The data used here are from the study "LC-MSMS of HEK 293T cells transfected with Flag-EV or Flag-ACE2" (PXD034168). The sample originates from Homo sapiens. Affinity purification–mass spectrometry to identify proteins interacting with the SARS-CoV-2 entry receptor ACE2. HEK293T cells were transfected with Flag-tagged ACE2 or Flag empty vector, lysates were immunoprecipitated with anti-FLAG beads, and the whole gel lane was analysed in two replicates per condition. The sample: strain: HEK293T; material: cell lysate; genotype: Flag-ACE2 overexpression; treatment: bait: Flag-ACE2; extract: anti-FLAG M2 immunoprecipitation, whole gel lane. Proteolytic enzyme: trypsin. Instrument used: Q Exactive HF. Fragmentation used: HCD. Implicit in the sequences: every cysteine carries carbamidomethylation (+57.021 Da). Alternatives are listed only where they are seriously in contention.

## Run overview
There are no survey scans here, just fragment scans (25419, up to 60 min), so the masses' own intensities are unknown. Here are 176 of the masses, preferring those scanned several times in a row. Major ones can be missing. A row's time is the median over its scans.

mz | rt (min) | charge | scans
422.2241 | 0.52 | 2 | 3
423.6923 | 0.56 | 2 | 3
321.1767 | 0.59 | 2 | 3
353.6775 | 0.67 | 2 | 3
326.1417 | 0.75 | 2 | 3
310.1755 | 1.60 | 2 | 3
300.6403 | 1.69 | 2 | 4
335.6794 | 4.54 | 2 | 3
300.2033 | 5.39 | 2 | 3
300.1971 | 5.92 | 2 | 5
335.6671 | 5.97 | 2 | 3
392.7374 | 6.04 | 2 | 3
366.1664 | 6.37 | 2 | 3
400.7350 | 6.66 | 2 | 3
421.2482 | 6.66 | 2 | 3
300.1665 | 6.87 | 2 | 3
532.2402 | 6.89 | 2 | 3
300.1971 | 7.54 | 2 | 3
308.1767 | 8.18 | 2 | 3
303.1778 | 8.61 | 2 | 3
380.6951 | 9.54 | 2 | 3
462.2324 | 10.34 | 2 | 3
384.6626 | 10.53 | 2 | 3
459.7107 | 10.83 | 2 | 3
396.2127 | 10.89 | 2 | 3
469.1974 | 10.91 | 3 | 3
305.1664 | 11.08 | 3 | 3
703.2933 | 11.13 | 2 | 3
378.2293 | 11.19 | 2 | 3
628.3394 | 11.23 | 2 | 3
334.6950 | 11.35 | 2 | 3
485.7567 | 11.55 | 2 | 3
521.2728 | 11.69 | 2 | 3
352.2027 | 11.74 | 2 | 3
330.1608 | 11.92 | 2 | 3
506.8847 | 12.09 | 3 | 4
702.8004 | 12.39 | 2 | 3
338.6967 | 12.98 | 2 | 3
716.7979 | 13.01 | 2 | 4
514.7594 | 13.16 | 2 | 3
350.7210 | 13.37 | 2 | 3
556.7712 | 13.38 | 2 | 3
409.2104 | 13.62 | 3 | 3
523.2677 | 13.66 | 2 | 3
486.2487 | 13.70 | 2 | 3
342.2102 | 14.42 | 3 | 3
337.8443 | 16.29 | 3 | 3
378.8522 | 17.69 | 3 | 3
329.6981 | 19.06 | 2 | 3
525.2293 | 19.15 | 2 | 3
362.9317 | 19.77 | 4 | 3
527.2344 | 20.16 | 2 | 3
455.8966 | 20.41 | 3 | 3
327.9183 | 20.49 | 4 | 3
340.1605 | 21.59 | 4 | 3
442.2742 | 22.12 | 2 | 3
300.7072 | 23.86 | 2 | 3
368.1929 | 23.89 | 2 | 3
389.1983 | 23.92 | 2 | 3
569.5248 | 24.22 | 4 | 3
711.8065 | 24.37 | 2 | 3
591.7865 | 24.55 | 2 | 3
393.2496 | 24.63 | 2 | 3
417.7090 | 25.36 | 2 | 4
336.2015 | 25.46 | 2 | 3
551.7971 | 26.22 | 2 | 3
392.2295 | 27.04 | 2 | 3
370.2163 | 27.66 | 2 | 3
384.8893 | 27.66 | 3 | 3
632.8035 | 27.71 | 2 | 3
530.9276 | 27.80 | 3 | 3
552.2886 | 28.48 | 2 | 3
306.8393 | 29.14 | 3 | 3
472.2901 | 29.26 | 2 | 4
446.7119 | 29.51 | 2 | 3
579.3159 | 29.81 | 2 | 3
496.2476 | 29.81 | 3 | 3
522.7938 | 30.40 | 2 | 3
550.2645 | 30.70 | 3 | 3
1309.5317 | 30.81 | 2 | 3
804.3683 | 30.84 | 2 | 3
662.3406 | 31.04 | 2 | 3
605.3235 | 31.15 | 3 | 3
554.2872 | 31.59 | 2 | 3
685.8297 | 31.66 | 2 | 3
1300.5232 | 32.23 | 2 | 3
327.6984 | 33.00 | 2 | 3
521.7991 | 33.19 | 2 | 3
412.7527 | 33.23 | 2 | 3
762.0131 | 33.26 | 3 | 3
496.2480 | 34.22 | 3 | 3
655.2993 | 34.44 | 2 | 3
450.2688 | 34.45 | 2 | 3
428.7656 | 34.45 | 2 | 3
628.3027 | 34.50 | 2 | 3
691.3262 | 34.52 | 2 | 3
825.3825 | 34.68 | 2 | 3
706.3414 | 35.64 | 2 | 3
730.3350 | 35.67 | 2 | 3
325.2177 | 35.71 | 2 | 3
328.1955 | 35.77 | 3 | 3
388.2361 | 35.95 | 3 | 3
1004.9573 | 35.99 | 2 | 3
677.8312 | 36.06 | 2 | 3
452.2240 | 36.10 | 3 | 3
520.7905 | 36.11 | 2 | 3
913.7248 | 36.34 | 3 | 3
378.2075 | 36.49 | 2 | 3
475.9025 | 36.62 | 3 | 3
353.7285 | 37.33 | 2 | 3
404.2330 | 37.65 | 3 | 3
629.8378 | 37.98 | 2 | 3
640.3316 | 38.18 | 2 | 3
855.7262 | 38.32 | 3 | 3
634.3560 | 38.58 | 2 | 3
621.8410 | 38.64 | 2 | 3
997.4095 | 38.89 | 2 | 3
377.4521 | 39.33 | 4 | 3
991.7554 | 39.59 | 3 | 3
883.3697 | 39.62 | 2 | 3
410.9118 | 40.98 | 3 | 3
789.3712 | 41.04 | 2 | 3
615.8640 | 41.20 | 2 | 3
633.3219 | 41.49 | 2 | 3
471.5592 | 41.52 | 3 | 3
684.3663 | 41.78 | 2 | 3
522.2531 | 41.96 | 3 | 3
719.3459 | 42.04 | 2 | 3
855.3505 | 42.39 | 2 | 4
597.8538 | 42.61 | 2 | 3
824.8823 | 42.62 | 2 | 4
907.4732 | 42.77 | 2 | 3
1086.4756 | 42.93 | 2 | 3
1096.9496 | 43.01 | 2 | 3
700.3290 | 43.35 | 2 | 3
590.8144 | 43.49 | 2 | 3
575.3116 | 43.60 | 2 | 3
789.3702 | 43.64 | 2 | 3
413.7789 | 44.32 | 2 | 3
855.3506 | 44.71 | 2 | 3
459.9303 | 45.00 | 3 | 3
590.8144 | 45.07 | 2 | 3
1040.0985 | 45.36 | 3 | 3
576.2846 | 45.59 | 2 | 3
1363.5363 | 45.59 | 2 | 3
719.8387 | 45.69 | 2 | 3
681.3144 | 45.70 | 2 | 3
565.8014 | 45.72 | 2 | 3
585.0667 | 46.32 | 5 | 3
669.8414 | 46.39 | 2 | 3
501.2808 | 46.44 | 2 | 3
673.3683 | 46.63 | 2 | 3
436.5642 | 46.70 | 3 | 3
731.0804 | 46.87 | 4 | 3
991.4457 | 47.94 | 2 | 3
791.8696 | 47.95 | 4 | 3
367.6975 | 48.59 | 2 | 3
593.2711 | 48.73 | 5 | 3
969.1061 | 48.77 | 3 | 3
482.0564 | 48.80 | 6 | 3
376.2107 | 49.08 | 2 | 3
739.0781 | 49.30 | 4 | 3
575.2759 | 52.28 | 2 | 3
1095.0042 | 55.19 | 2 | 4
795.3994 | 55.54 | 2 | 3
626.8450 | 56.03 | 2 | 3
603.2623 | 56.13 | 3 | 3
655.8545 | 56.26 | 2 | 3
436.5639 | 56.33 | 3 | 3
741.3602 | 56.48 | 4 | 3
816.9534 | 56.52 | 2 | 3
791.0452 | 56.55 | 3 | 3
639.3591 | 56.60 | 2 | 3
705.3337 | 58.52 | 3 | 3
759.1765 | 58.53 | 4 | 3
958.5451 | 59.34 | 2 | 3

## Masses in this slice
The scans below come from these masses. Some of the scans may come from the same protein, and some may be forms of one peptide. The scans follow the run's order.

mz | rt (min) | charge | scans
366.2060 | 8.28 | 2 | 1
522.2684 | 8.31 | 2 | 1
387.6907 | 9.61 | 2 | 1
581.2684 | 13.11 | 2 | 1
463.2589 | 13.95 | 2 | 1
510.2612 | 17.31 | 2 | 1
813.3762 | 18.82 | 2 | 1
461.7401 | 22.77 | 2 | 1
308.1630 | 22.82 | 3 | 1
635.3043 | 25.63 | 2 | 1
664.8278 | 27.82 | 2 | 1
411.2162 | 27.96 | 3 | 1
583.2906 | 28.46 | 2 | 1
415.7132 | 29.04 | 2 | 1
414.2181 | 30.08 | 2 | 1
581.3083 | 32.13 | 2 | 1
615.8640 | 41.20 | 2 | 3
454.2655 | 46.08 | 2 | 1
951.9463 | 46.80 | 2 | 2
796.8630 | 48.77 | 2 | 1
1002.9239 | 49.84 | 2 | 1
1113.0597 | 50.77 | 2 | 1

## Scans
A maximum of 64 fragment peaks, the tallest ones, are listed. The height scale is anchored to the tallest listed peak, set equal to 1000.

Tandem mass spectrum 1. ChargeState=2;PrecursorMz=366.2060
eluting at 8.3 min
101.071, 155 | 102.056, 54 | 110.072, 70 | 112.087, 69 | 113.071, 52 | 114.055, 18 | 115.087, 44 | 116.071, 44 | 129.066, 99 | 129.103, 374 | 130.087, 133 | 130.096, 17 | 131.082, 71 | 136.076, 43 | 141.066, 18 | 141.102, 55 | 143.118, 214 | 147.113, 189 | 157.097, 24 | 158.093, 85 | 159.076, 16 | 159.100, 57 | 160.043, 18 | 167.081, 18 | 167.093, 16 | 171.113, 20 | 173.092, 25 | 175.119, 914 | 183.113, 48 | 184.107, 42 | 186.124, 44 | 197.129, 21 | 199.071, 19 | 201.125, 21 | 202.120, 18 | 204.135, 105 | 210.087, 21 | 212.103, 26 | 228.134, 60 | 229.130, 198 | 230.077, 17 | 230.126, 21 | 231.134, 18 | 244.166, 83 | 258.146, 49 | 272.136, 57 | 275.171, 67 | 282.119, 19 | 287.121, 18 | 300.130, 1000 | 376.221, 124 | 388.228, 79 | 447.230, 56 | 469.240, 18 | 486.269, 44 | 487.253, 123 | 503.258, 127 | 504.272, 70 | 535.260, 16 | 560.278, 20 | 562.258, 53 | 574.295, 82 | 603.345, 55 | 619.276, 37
Match: GAVQTAGK
Posterior probability: 0.99
Ions assigned: 101.071: a(2) | 129.066: b(2) | 129.103: y(1)-H2O | 130.087: y(1)-NH3 | 147.113: y(1) | 186.124: y(2)-H2O | 204.135: y(2) | 228.134: b(3) | 258.146: y(3)-NH3 | 275.171: y(3) | 376.221: y(4) | 486.269: y(5)-H2O | 487.253: y(5)-NH3 | 504.272: y(5) | 603.345: y(6)

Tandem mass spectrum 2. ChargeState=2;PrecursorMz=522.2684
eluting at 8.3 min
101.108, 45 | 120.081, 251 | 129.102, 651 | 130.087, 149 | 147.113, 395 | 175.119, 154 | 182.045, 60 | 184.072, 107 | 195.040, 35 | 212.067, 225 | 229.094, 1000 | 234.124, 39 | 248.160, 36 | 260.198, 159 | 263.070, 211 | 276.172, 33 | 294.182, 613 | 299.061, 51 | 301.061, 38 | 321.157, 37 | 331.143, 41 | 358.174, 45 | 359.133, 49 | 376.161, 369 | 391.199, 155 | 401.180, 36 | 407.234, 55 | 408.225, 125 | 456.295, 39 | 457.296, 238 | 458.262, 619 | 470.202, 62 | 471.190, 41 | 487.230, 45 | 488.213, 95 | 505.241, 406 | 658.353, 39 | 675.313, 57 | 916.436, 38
Match: no peptide assigned

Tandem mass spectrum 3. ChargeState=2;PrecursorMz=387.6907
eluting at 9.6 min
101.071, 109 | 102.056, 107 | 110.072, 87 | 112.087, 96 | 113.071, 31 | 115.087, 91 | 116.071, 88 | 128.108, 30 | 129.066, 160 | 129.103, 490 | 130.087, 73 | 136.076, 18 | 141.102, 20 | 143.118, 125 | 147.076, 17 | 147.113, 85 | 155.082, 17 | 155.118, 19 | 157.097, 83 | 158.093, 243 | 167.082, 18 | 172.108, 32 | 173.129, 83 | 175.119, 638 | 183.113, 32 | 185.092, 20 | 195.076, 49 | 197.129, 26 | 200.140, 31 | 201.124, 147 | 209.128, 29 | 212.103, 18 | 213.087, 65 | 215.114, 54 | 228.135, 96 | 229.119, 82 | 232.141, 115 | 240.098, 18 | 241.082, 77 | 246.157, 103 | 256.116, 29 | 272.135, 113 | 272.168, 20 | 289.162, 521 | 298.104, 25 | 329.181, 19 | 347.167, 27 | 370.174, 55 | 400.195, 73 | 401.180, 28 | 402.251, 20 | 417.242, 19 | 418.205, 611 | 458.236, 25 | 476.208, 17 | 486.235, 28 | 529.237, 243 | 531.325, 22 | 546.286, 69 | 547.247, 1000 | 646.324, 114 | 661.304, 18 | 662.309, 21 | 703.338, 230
Match: QVEDAGR
Posterior probability: 0.90
Ions assigned: 101.071: a(1) | 102.056: Imm-E | 112.087: Imm-R-NH3 | 129.066: AG internal | 158.093: y(1)-NH3 | 175.119: y(1) | 200.140: a(2) | 201.124: VE-CO internal | 215.114: y(2)-NH3 | 228.135: b(2) | 229.119: VE internal | 232.141: y(2) | 329.181: a(3) | 400.195: y(4)-H2O | 401.180: y(4)-NH3 | 418.205: y(4) | 529.237: y(5)-H2O | 547.247: y(5)

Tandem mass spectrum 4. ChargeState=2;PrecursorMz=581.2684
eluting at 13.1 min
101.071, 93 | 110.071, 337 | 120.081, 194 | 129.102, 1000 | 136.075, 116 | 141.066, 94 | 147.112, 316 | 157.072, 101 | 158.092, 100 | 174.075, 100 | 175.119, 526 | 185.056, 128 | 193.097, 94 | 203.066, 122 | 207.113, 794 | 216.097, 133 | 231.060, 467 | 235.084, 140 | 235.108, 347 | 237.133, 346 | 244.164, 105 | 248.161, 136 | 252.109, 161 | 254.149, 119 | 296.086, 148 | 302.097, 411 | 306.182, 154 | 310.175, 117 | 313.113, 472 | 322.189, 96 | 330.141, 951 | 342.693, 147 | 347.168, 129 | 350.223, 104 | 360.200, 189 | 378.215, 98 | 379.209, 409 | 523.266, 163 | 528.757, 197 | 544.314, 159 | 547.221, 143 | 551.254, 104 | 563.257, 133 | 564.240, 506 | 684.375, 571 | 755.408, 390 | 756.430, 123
Match: unidentified

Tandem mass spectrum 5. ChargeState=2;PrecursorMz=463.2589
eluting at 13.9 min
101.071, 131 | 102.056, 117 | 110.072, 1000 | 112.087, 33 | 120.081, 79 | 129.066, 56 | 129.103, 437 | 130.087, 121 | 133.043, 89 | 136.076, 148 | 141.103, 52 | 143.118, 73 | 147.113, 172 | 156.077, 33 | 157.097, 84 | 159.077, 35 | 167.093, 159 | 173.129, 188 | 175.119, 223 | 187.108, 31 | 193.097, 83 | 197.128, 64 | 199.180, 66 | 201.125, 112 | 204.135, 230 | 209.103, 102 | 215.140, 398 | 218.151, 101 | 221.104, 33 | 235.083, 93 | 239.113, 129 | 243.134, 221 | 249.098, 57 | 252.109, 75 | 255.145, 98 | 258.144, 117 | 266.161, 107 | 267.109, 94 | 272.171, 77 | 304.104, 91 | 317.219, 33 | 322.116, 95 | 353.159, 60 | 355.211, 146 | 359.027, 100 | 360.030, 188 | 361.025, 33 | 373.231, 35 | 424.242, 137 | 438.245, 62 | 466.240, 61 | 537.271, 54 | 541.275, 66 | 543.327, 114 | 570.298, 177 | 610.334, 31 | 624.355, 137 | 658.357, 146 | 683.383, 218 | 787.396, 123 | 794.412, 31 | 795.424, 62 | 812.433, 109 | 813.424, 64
Match: IEISQHAK
Posterior probability: 0.99
Ions assigned: 101.071: Imm-Q | 102.056: Imm-E | 110.072: Imm-H | 129.103: y(1)-H2O | 130.087: y(1)-NH3 | 147.113: y(1) | 201.125: y(2)-NH3 | 215.140: a(2) | 218.151: y(2) | 243.134: b(2) | 353.159: SQH internal | 355.211: y(3) | 466.240: y(4)-NH3 | 570.298: y(5) | 683.383: y(6) | 794.412: y(7)-H2O | 812.433: y(7)

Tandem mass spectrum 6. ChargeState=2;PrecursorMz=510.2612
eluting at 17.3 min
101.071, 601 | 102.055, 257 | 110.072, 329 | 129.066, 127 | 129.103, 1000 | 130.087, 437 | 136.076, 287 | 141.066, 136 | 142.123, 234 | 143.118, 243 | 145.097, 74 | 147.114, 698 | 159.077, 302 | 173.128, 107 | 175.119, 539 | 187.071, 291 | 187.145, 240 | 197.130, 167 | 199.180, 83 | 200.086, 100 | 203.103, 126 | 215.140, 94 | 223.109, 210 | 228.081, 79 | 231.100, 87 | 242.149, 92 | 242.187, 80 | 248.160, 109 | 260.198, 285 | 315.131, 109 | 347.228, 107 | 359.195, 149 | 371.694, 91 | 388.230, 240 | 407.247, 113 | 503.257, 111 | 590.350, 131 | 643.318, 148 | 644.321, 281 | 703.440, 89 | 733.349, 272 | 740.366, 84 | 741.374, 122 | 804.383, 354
Match: no confident match

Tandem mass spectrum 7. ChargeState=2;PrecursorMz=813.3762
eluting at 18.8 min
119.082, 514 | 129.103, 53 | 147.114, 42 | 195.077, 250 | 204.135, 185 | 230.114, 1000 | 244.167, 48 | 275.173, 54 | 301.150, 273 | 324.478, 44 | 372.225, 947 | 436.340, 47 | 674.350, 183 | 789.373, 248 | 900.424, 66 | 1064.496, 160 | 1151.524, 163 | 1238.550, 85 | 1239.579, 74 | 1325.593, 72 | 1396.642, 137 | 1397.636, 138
Match: TQASSSFQDSSQPAGK
Posterior probability: 0.99
Ions assigned: 129.103: y(1)-H2O | 147.114: y(1) | 204.135: y(2) | 230.114: b(2) | 275.173: y(3) | 301.150: b(3) | 372.225: y(4) | 674.350: y(7) | 789.373: y(8) | 1064.496: y(10) | 1151.524: y(11) | 1238.550: y(12) | 1325.593: y(13) | 1396.642: y(14) | 1397.636: y(14) iso1

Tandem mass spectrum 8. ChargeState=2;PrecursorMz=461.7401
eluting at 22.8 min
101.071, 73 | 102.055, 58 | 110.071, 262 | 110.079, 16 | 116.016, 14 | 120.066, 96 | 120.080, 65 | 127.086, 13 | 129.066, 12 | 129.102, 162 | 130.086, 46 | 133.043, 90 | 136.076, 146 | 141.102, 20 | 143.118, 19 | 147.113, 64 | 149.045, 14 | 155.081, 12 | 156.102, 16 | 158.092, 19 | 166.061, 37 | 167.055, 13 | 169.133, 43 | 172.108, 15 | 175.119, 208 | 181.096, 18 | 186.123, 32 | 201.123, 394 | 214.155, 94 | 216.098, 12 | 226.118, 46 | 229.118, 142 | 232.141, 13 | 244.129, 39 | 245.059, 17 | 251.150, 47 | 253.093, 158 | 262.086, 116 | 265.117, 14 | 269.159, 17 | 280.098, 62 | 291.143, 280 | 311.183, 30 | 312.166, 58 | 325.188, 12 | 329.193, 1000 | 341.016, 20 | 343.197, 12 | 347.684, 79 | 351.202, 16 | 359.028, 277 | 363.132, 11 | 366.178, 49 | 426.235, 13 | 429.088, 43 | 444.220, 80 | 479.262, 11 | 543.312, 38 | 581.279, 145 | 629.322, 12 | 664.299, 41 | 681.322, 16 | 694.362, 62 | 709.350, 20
Match: DIIHDPGR
Posterior probability: 0.99
Ions assigned: 110.071: Imm-H | 127.086: PG-CO internal | 155.081: PG internal | 158.092: y(1)-NH3 | 175.119: y(1) | 201.123: a(2) | 229.118: b(2) | 232.141: y(2) | 251.150: IH internal | 253.093: HD internal | 291.143: y(5)++ | 311.183: y(3)-H2O | 312.166: y(3)-NH3 | 329.193: y(3) | 347.684: y(6)++ | 366.178: IHD internal | 444.220: y(4) | 479.262: b(4) | 581.279: y(5) | 694.362: y(6)

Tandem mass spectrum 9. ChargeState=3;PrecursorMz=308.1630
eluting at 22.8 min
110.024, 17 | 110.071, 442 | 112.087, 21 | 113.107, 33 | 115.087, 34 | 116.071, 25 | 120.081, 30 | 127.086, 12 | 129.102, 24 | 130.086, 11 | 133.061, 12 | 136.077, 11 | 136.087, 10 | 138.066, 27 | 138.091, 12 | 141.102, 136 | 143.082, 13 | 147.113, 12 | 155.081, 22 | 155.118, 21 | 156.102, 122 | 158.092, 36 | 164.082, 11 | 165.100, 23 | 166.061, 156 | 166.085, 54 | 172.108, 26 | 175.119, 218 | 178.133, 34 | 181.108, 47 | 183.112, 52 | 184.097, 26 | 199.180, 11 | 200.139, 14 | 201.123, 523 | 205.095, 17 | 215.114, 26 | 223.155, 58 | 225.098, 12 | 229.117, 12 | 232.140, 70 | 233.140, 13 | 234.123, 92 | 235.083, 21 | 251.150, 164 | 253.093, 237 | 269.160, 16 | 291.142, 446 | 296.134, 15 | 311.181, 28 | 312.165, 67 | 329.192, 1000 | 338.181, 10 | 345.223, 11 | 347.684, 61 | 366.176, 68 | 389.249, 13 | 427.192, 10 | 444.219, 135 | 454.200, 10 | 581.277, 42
The same neutral mass as scan 8, at another charge and at about the same time. The peaks in common include scan 8's b(2), y(1), y(2), y(3), y(4), y(5), y(5)++ and y(6)++.
Match: DIIHDPGR
Posterior probability: 0.99
Ions assigned: 110.071: Imm-H | 112.087: Imm-R-NH3 | 127.086: PG-CO internal | 155.081: PG internal | 158.092: y(1)-NH3 | 165.100: y(3)++ | 175.119: y(1) | 201.123: a(2) | 215.114: y(2)-NH3 | 223.155: IH-CO internal | 225.098: HD-CO internal | 229.117: b(2) | 232.140: y(2) | 251.150: IH internal | 253.093: HD internal | 291.142: y(5)++ | 311.181: y(3)-H2O | 312.165: y(3)-NH3 | 329.192: y(3) | 347.684: y(6)++ | 366.176: IHD internal | 427.192: y(4)-NH3 | 444.219: y(4) | 581.277: y(5)

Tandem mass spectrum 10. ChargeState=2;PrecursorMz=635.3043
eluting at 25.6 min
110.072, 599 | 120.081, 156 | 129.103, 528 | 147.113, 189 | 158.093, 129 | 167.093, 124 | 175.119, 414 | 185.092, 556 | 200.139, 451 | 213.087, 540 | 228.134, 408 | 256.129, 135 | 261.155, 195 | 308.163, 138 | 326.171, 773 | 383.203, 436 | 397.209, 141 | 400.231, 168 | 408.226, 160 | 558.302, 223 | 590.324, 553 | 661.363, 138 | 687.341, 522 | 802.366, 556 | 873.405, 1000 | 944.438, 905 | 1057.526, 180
Match: DPLAADESAPQR
Posterior probability: 0.99
Ions assigned: 158.093: y(1)-NH3 | 175.119: y(1) | 185.092: a(2) | 213.087: b(2) | 256.129: SAP internal | 308.163: b(3)-H2O | 326.171: b(3) | 383.203: y(3)-NH3 | 397.209: b(4) | 400.231: y(3) | 558.302: y(5) | 687.341: y(6) | 802.366: y(7) | 873.405: y(8) | 944.438: y(9) | 1057.526: y(10)

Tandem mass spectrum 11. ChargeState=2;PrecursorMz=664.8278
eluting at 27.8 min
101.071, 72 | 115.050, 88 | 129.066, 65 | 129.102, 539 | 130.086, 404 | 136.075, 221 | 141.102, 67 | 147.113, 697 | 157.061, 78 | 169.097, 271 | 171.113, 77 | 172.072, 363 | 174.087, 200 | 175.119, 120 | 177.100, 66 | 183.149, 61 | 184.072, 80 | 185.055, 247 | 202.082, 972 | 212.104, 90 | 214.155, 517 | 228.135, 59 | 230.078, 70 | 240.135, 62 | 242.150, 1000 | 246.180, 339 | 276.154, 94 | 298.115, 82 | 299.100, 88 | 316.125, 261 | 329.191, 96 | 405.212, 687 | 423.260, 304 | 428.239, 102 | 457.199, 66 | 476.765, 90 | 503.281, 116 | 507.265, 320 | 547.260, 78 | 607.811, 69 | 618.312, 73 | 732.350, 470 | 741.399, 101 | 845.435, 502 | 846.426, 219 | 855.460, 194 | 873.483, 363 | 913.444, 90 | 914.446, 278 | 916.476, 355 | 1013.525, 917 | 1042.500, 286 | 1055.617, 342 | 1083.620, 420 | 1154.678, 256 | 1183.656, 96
Match: NSNPALNDNLEK
Posterior probability: 0.99
Ions assigned: 129.102: y(1)-H2O | 130.086: y(1)-NH3 | 141.102: PA-CO internal | 147.113: y(1) | 169.097: PA internal | 174.087: a(2) | 184.072: b(2)-H2O | 185.055: b(2)-NH3 | 202.082: b(2) | 212.104: NP internal | 228.135: LN internal | 230.078: ND internal | 276.154: y(2) | 298.115: b(3)-H2O | 299.100: b(3)-NH3 | 316.125: b(3) | 503.281: y(4) | 507.265: y(9)++ | 607.811: y(11)++ | 618.312: y(5) | 732.350: y(6) | 845.435: y(7) | 916.476: y(8) | 1013.525: y(9)

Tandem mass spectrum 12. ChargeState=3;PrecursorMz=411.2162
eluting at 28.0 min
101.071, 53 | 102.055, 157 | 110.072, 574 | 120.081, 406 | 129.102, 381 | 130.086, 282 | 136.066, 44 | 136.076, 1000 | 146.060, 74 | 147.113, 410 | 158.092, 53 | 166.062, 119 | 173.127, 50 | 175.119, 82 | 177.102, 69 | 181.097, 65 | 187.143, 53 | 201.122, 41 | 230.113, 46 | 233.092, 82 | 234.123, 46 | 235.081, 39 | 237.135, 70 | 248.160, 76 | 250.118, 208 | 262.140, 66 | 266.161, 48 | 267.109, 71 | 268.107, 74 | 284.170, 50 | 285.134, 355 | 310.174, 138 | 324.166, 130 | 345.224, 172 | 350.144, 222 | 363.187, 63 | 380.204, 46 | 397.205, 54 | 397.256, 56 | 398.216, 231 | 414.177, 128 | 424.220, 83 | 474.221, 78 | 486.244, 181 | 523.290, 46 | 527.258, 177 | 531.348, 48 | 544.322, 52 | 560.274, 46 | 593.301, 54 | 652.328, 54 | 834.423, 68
Match: IFHELTQTDK
Posterior probability: 0.90
Ions assigned: 101.071: Imm-Q | 102.055: Imm-E | 110.072: Imm-H | 120.081: Imm-F | 129.102: y(1)-H2O | 130.086: y(1)-NH3 | 147.113: y(1) | 262.140: y(2) | 363.187: y(3) | 380.204: b(3)-H2O | 398.216: b(3) | 414.177: FHE internal | 474.221: y(4)-NH3 | 486.244: y(8)++ | 527.258: b(4) | 834.423: y(7)

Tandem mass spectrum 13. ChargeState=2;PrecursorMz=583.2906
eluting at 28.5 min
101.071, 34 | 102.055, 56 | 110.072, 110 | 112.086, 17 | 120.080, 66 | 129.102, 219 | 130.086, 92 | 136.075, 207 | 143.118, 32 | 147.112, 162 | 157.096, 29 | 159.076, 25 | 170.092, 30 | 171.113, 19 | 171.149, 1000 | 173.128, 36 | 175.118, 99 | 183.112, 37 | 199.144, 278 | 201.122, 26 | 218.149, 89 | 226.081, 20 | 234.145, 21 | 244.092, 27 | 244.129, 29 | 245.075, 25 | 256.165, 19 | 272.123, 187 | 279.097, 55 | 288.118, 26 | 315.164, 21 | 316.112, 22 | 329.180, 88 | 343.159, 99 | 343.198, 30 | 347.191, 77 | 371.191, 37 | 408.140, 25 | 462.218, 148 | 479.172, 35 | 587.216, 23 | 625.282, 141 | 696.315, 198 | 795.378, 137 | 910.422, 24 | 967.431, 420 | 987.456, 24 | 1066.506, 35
Match: VVGDVAYDEAK
Posterior probability: 0.99
Ions assigned: 102.055: Imm-E | 129.102: y(1)-H2O | 130.086: y(1)-NH3 | 136.075: Imm-Y | 143.118: VA-CO internal | 147.112: y(1) | 157.096: VG internal | 171.113: VA internal | 171.149: a(2) | 199.144: b(2) | 201.122: y(2)-NH3 | 218.149: y(2) | 245.075: DE internal | 256.165: b(3) | 272.123: VGD internal | 279.097: YD internal | 316.112: DEA internal | 329.180: y(3)-H2O | 343.159: GDVA internal | 343.198: a(4) | 347.191: y(3) | 371.191: b(4) | 408.140: YDE internal | 462.218: y(4) | 479.172: AYDE internal | 625.282: y(5) | 696.315: y(6) | 795.378: y(7) | 910.422: y(8) | 967.431: y(9) | 1066.506: y(10)

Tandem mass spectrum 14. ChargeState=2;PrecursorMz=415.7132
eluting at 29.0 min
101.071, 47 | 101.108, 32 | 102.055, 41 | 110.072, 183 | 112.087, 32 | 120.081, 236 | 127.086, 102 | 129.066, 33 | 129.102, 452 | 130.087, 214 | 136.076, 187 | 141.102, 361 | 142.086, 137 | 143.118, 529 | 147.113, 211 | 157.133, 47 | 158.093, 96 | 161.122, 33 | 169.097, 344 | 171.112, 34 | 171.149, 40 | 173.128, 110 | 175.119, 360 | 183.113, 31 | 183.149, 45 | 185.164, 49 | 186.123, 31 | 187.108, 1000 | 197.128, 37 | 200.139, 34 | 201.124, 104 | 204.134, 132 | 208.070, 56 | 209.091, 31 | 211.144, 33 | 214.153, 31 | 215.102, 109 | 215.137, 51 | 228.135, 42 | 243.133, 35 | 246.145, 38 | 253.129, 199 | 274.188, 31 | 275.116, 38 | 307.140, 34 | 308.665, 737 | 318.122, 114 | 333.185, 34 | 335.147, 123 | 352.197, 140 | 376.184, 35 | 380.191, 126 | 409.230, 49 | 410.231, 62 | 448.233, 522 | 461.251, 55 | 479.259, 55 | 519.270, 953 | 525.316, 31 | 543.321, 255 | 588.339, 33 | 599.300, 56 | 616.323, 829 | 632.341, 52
Match: DVPALCR
Posterior probability: 0.98
Ions assigned: 112.087: Imm-R-NH3 | 141.102: PA-CO internal | 158.093: y(1)-NH3 | 169.097: PA internal | 175.119: y(1) | 187.108: a(2) | 197.128: VP internal | 215.102: b(2) | 308.665: y(5)++ | 318.122: y(2)-NH3 | 335.147: y(2) | 448.233: y(3) | 519.270: y(4) | 599.300: y(5)-NH3 | 616.323: y(5)

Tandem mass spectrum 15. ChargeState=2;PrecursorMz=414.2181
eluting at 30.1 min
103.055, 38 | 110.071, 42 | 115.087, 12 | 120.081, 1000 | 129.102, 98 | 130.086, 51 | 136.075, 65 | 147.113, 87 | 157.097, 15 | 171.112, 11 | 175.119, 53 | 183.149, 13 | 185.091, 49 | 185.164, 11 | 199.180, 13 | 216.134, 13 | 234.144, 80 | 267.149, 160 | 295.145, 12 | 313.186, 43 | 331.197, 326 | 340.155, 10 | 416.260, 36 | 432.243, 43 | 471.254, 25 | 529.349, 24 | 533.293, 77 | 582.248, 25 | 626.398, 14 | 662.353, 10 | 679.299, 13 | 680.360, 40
Match: FFTTPSK
Posterior probability: 0.99
Ions assigned: 120.081: Imm-F | 129.102: y(1)-H2O | 130.086: y(1)-NH3 | 147.113: y(1) | 157.097: PS-CO internal | 185.091: PS internal | 216.134: y(2)-H2O | 234.144: y(2) | 267.149: y(5)++ | 295.145: b(2) | 313.186: y(3)-H2O | 331.197: y(3) | 432.243: y(4) | 533.293: y(5) | 662.353: y(6)-H2O | 680.360: y(6)

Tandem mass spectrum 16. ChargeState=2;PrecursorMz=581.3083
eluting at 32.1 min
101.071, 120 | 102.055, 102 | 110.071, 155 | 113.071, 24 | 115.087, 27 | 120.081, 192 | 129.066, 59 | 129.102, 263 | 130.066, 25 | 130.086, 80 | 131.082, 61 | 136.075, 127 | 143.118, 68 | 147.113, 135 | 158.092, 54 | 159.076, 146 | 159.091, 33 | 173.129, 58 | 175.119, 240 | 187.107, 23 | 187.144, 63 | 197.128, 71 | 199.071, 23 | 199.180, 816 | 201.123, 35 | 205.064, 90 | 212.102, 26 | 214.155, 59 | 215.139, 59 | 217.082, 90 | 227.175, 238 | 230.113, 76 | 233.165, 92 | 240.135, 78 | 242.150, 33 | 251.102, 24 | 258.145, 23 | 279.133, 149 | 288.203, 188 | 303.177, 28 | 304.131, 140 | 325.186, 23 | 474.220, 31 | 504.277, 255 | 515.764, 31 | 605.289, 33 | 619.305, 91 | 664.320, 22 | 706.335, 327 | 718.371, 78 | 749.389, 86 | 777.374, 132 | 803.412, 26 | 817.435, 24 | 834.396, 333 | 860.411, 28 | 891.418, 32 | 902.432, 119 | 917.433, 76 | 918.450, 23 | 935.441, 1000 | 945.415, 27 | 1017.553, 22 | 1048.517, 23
Match: LITGASDSELR
Posterior probability: 0.99
Ions assigned: 101.071: GA-CO internal | 102.055: Imm-E | 129.066: GA internal | 131.082: TG-CO internal | 158.092: y(1)-NH3 | 159.076: TG internal | 175.119: y(1) | 187.144: IT-CO internal | 197.128: IT-H2O internal | 199.071: SE-H2O internal | 199.180: a(2) | 212.102: TGA-H2O internal | 215.139: IT internal | 217.082: SE internal | 227.175: b(2) | 230.113: TGA internal | 288.203: y(2) | 504.277: y(4) | 515.764: y(10)-H2O++ | 619.305: y(5) | 706.335: y(6) | 777.374: y(7) | 834.396: y(8) | 917.433: y(9)-H2O | 935.441: y(9) | 1048.517: y(10)

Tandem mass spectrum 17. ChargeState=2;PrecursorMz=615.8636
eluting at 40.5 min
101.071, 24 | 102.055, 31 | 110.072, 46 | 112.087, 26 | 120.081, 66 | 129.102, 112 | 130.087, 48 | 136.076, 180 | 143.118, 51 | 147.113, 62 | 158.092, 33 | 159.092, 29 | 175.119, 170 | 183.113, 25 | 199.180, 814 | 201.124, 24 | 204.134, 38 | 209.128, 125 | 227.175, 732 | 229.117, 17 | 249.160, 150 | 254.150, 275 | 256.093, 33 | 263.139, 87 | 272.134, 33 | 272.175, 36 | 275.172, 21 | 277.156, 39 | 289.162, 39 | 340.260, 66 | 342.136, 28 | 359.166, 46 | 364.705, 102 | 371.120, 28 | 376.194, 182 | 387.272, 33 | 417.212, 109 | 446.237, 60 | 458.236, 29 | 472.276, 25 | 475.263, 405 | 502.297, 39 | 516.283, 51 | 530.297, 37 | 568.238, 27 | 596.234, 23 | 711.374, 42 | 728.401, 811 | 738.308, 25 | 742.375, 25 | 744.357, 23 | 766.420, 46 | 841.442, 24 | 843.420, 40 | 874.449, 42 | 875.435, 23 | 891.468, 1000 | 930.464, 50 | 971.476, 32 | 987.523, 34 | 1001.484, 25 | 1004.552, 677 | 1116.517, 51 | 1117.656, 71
Match: unidentified

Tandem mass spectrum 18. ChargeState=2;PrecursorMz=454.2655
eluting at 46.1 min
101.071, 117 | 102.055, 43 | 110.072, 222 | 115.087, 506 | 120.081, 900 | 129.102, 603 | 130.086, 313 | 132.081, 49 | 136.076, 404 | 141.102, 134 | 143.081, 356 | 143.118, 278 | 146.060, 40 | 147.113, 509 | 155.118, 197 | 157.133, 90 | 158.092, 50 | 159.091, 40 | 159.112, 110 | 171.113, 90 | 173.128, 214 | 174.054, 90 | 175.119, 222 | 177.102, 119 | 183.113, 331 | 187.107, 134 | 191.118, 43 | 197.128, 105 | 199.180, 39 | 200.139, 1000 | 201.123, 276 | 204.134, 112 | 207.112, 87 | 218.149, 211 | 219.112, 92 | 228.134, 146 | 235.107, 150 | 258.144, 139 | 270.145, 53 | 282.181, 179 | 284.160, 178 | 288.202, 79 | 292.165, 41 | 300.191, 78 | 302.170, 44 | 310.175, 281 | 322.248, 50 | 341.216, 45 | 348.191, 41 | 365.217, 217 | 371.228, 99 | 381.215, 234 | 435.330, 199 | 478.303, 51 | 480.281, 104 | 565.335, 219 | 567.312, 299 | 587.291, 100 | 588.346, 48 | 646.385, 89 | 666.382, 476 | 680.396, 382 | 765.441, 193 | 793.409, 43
Match: AAVTSLFAK
Posterior probability: 0.98
Ions assigned: 115.087: a(2) | 120.081: Imm-F | 129.102: y(1)-H2O | 130.086: y(1)-NH3 | 143.081: b(2) | 147.113: y(1) | 200.139: y(2)-H2O | 201.123: y(2)-NH3 | 218.149: y(2) | 284.160: TSL-H2O internal | 302.170: TSL internal | 348.191: y(3)-NH3 | 365.217: y(3) | 478.303: y(4) | 565.335: y(5) | 666.382: y(6) | 765.441: y(7)

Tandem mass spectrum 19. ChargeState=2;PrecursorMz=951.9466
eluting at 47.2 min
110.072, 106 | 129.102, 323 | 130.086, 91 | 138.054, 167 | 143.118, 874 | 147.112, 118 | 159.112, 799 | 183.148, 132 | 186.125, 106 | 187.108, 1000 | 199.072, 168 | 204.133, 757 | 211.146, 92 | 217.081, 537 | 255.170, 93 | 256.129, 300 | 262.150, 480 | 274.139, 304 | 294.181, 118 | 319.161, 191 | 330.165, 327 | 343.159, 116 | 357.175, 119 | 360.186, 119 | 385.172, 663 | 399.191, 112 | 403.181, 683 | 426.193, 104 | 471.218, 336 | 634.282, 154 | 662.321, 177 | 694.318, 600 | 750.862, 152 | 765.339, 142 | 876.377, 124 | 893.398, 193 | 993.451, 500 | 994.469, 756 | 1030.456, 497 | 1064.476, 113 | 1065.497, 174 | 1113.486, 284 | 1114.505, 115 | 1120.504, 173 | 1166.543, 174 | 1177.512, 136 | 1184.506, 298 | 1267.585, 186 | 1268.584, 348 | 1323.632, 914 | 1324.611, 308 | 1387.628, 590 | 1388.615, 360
Match: no confident match

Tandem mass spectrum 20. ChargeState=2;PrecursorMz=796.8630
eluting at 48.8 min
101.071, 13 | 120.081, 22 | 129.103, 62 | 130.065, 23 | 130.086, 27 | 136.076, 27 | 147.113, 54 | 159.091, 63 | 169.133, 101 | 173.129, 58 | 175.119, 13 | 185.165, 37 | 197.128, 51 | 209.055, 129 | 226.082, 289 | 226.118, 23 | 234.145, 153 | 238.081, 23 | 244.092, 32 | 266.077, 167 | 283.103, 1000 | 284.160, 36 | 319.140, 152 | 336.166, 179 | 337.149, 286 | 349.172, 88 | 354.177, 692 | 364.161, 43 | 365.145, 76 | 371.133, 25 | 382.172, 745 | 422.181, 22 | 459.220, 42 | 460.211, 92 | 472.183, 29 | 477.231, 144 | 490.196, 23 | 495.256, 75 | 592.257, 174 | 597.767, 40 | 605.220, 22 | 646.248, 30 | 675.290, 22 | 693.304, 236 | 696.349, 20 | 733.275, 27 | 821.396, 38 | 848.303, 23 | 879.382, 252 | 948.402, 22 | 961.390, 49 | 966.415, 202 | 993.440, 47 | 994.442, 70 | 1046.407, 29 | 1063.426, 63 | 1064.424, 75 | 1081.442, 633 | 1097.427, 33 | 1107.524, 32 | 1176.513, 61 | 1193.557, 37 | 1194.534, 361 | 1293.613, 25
Match: no peptide assigned

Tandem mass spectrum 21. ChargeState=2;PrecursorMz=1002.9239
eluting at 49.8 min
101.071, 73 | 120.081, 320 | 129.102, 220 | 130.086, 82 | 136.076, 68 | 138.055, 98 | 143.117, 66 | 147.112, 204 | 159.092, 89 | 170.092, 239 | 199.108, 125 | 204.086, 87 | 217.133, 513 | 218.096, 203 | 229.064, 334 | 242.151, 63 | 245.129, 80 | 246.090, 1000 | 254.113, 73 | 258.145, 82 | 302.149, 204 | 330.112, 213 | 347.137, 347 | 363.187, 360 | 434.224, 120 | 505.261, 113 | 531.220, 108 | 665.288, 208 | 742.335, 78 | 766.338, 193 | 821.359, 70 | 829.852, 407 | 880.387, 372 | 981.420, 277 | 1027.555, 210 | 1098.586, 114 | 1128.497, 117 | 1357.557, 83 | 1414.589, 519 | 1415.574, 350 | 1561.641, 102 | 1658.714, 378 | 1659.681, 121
Match: none found

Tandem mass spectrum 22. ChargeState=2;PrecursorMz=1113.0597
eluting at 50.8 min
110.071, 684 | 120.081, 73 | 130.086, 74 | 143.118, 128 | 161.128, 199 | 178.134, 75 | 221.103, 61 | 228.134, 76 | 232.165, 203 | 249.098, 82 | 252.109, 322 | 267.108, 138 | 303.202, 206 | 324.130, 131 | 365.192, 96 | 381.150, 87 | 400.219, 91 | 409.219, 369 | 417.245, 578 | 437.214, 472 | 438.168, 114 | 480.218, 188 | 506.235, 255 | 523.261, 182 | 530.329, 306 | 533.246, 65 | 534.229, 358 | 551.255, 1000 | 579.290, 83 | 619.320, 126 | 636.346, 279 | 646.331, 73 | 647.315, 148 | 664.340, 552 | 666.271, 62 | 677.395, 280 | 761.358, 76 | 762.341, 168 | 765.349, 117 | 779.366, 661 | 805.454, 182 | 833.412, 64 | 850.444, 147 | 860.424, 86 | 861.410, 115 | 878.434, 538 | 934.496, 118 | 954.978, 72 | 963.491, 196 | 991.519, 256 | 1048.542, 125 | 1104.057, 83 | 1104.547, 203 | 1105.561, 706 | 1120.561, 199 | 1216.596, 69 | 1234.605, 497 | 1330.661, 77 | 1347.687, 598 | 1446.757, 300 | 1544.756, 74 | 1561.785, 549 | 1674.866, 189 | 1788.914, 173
Match: LGEHNIEVLEGNEQFINAAK
Posterior probability: 0.60
Ions assigned: 110.071: Imm-H | 120.081: Imm-F | 130.086: y(1)-NH3 | 143.118: a(2) | 324.130: GEH internal | 365.192: HNI internal | 381.150: EHN internal | 409.219: a(4) | 437.214: b(4) | 523.261: a(5) | 533.246: b(5)-H2O | 534.229: b(5)-NH3 | 551.255: b(5) | 636.346: a(6) | 646.331: b(6)-H2O | 647.315: b(6)-NH3 | 664.340: b(6) | 954.978: y(17)-NH3++ | 963.491: y(17)++ | 1104.057: parent-H2O++ | 1104.547: parent-NH3++ | 1561.785: y(14) | 1674.866: y(15) | 1788.914: y(16)

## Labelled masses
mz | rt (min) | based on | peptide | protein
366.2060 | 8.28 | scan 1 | GAVQTAGK | NOP2
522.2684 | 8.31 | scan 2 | no label | -
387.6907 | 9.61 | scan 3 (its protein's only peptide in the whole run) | QVEDAGR | FIBIN (rests on one peptide)
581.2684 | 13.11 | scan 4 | no label | -
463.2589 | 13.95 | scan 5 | IEISQHAK | RPL37A
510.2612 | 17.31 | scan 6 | no label | -
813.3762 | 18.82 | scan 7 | TQASSSFQDSSQPAGK | NOP2
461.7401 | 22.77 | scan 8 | DIIHDPGR | RPL8
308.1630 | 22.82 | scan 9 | DIIHDPGR | RPL8
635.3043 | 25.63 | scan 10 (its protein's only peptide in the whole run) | DPLAADESAPQR | LTV1 (rests on one peptide)
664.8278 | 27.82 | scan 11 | NSNPALNDNLEK | CLIC1
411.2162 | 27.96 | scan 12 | IFHELTQTDK | MTHFD1
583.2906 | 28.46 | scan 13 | VVGDVAYDEAK | MTHFD1
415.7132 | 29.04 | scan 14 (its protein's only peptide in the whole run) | DVPALCR | JAK3 (rests on one peptide)
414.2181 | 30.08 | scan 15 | FFTTPSK | RSL1D1
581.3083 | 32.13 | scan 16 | LITGASDSELR | WDR3
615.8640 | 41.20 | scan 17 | no label | -
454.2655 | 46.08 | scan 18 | AAVTSLFAK | Hemoglobin fetal subunit beta (P02081) of Bos taurus (or a close relative), a contaminant
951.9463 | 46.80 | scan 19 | no label | -
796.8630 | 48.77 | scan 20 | no label | -
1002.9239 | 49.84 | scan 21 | no label | -
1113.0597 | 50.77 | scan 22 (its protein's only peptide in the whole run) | LGEHNIEVLEGNEQFINAAK (uncertain) | PRSS1 (or a close relative), if the peptide is right (rests on one peptide)

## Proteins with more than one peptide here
- Scans 1 and 7: 2 peptides of 28S rRNA (cytosine(4447)-C(5))-methyltransferase (NOP2, P46087). These scans cover residues 84-91 and 670-685 of its 812 residues.
- Scans 12 and 13: 2 peptides of C-1-tetrahydrofolate synthase, cytoplasmic (MTHFD1, P11586). These scans cover residues 252-262 and 464-473 of its 935 residues.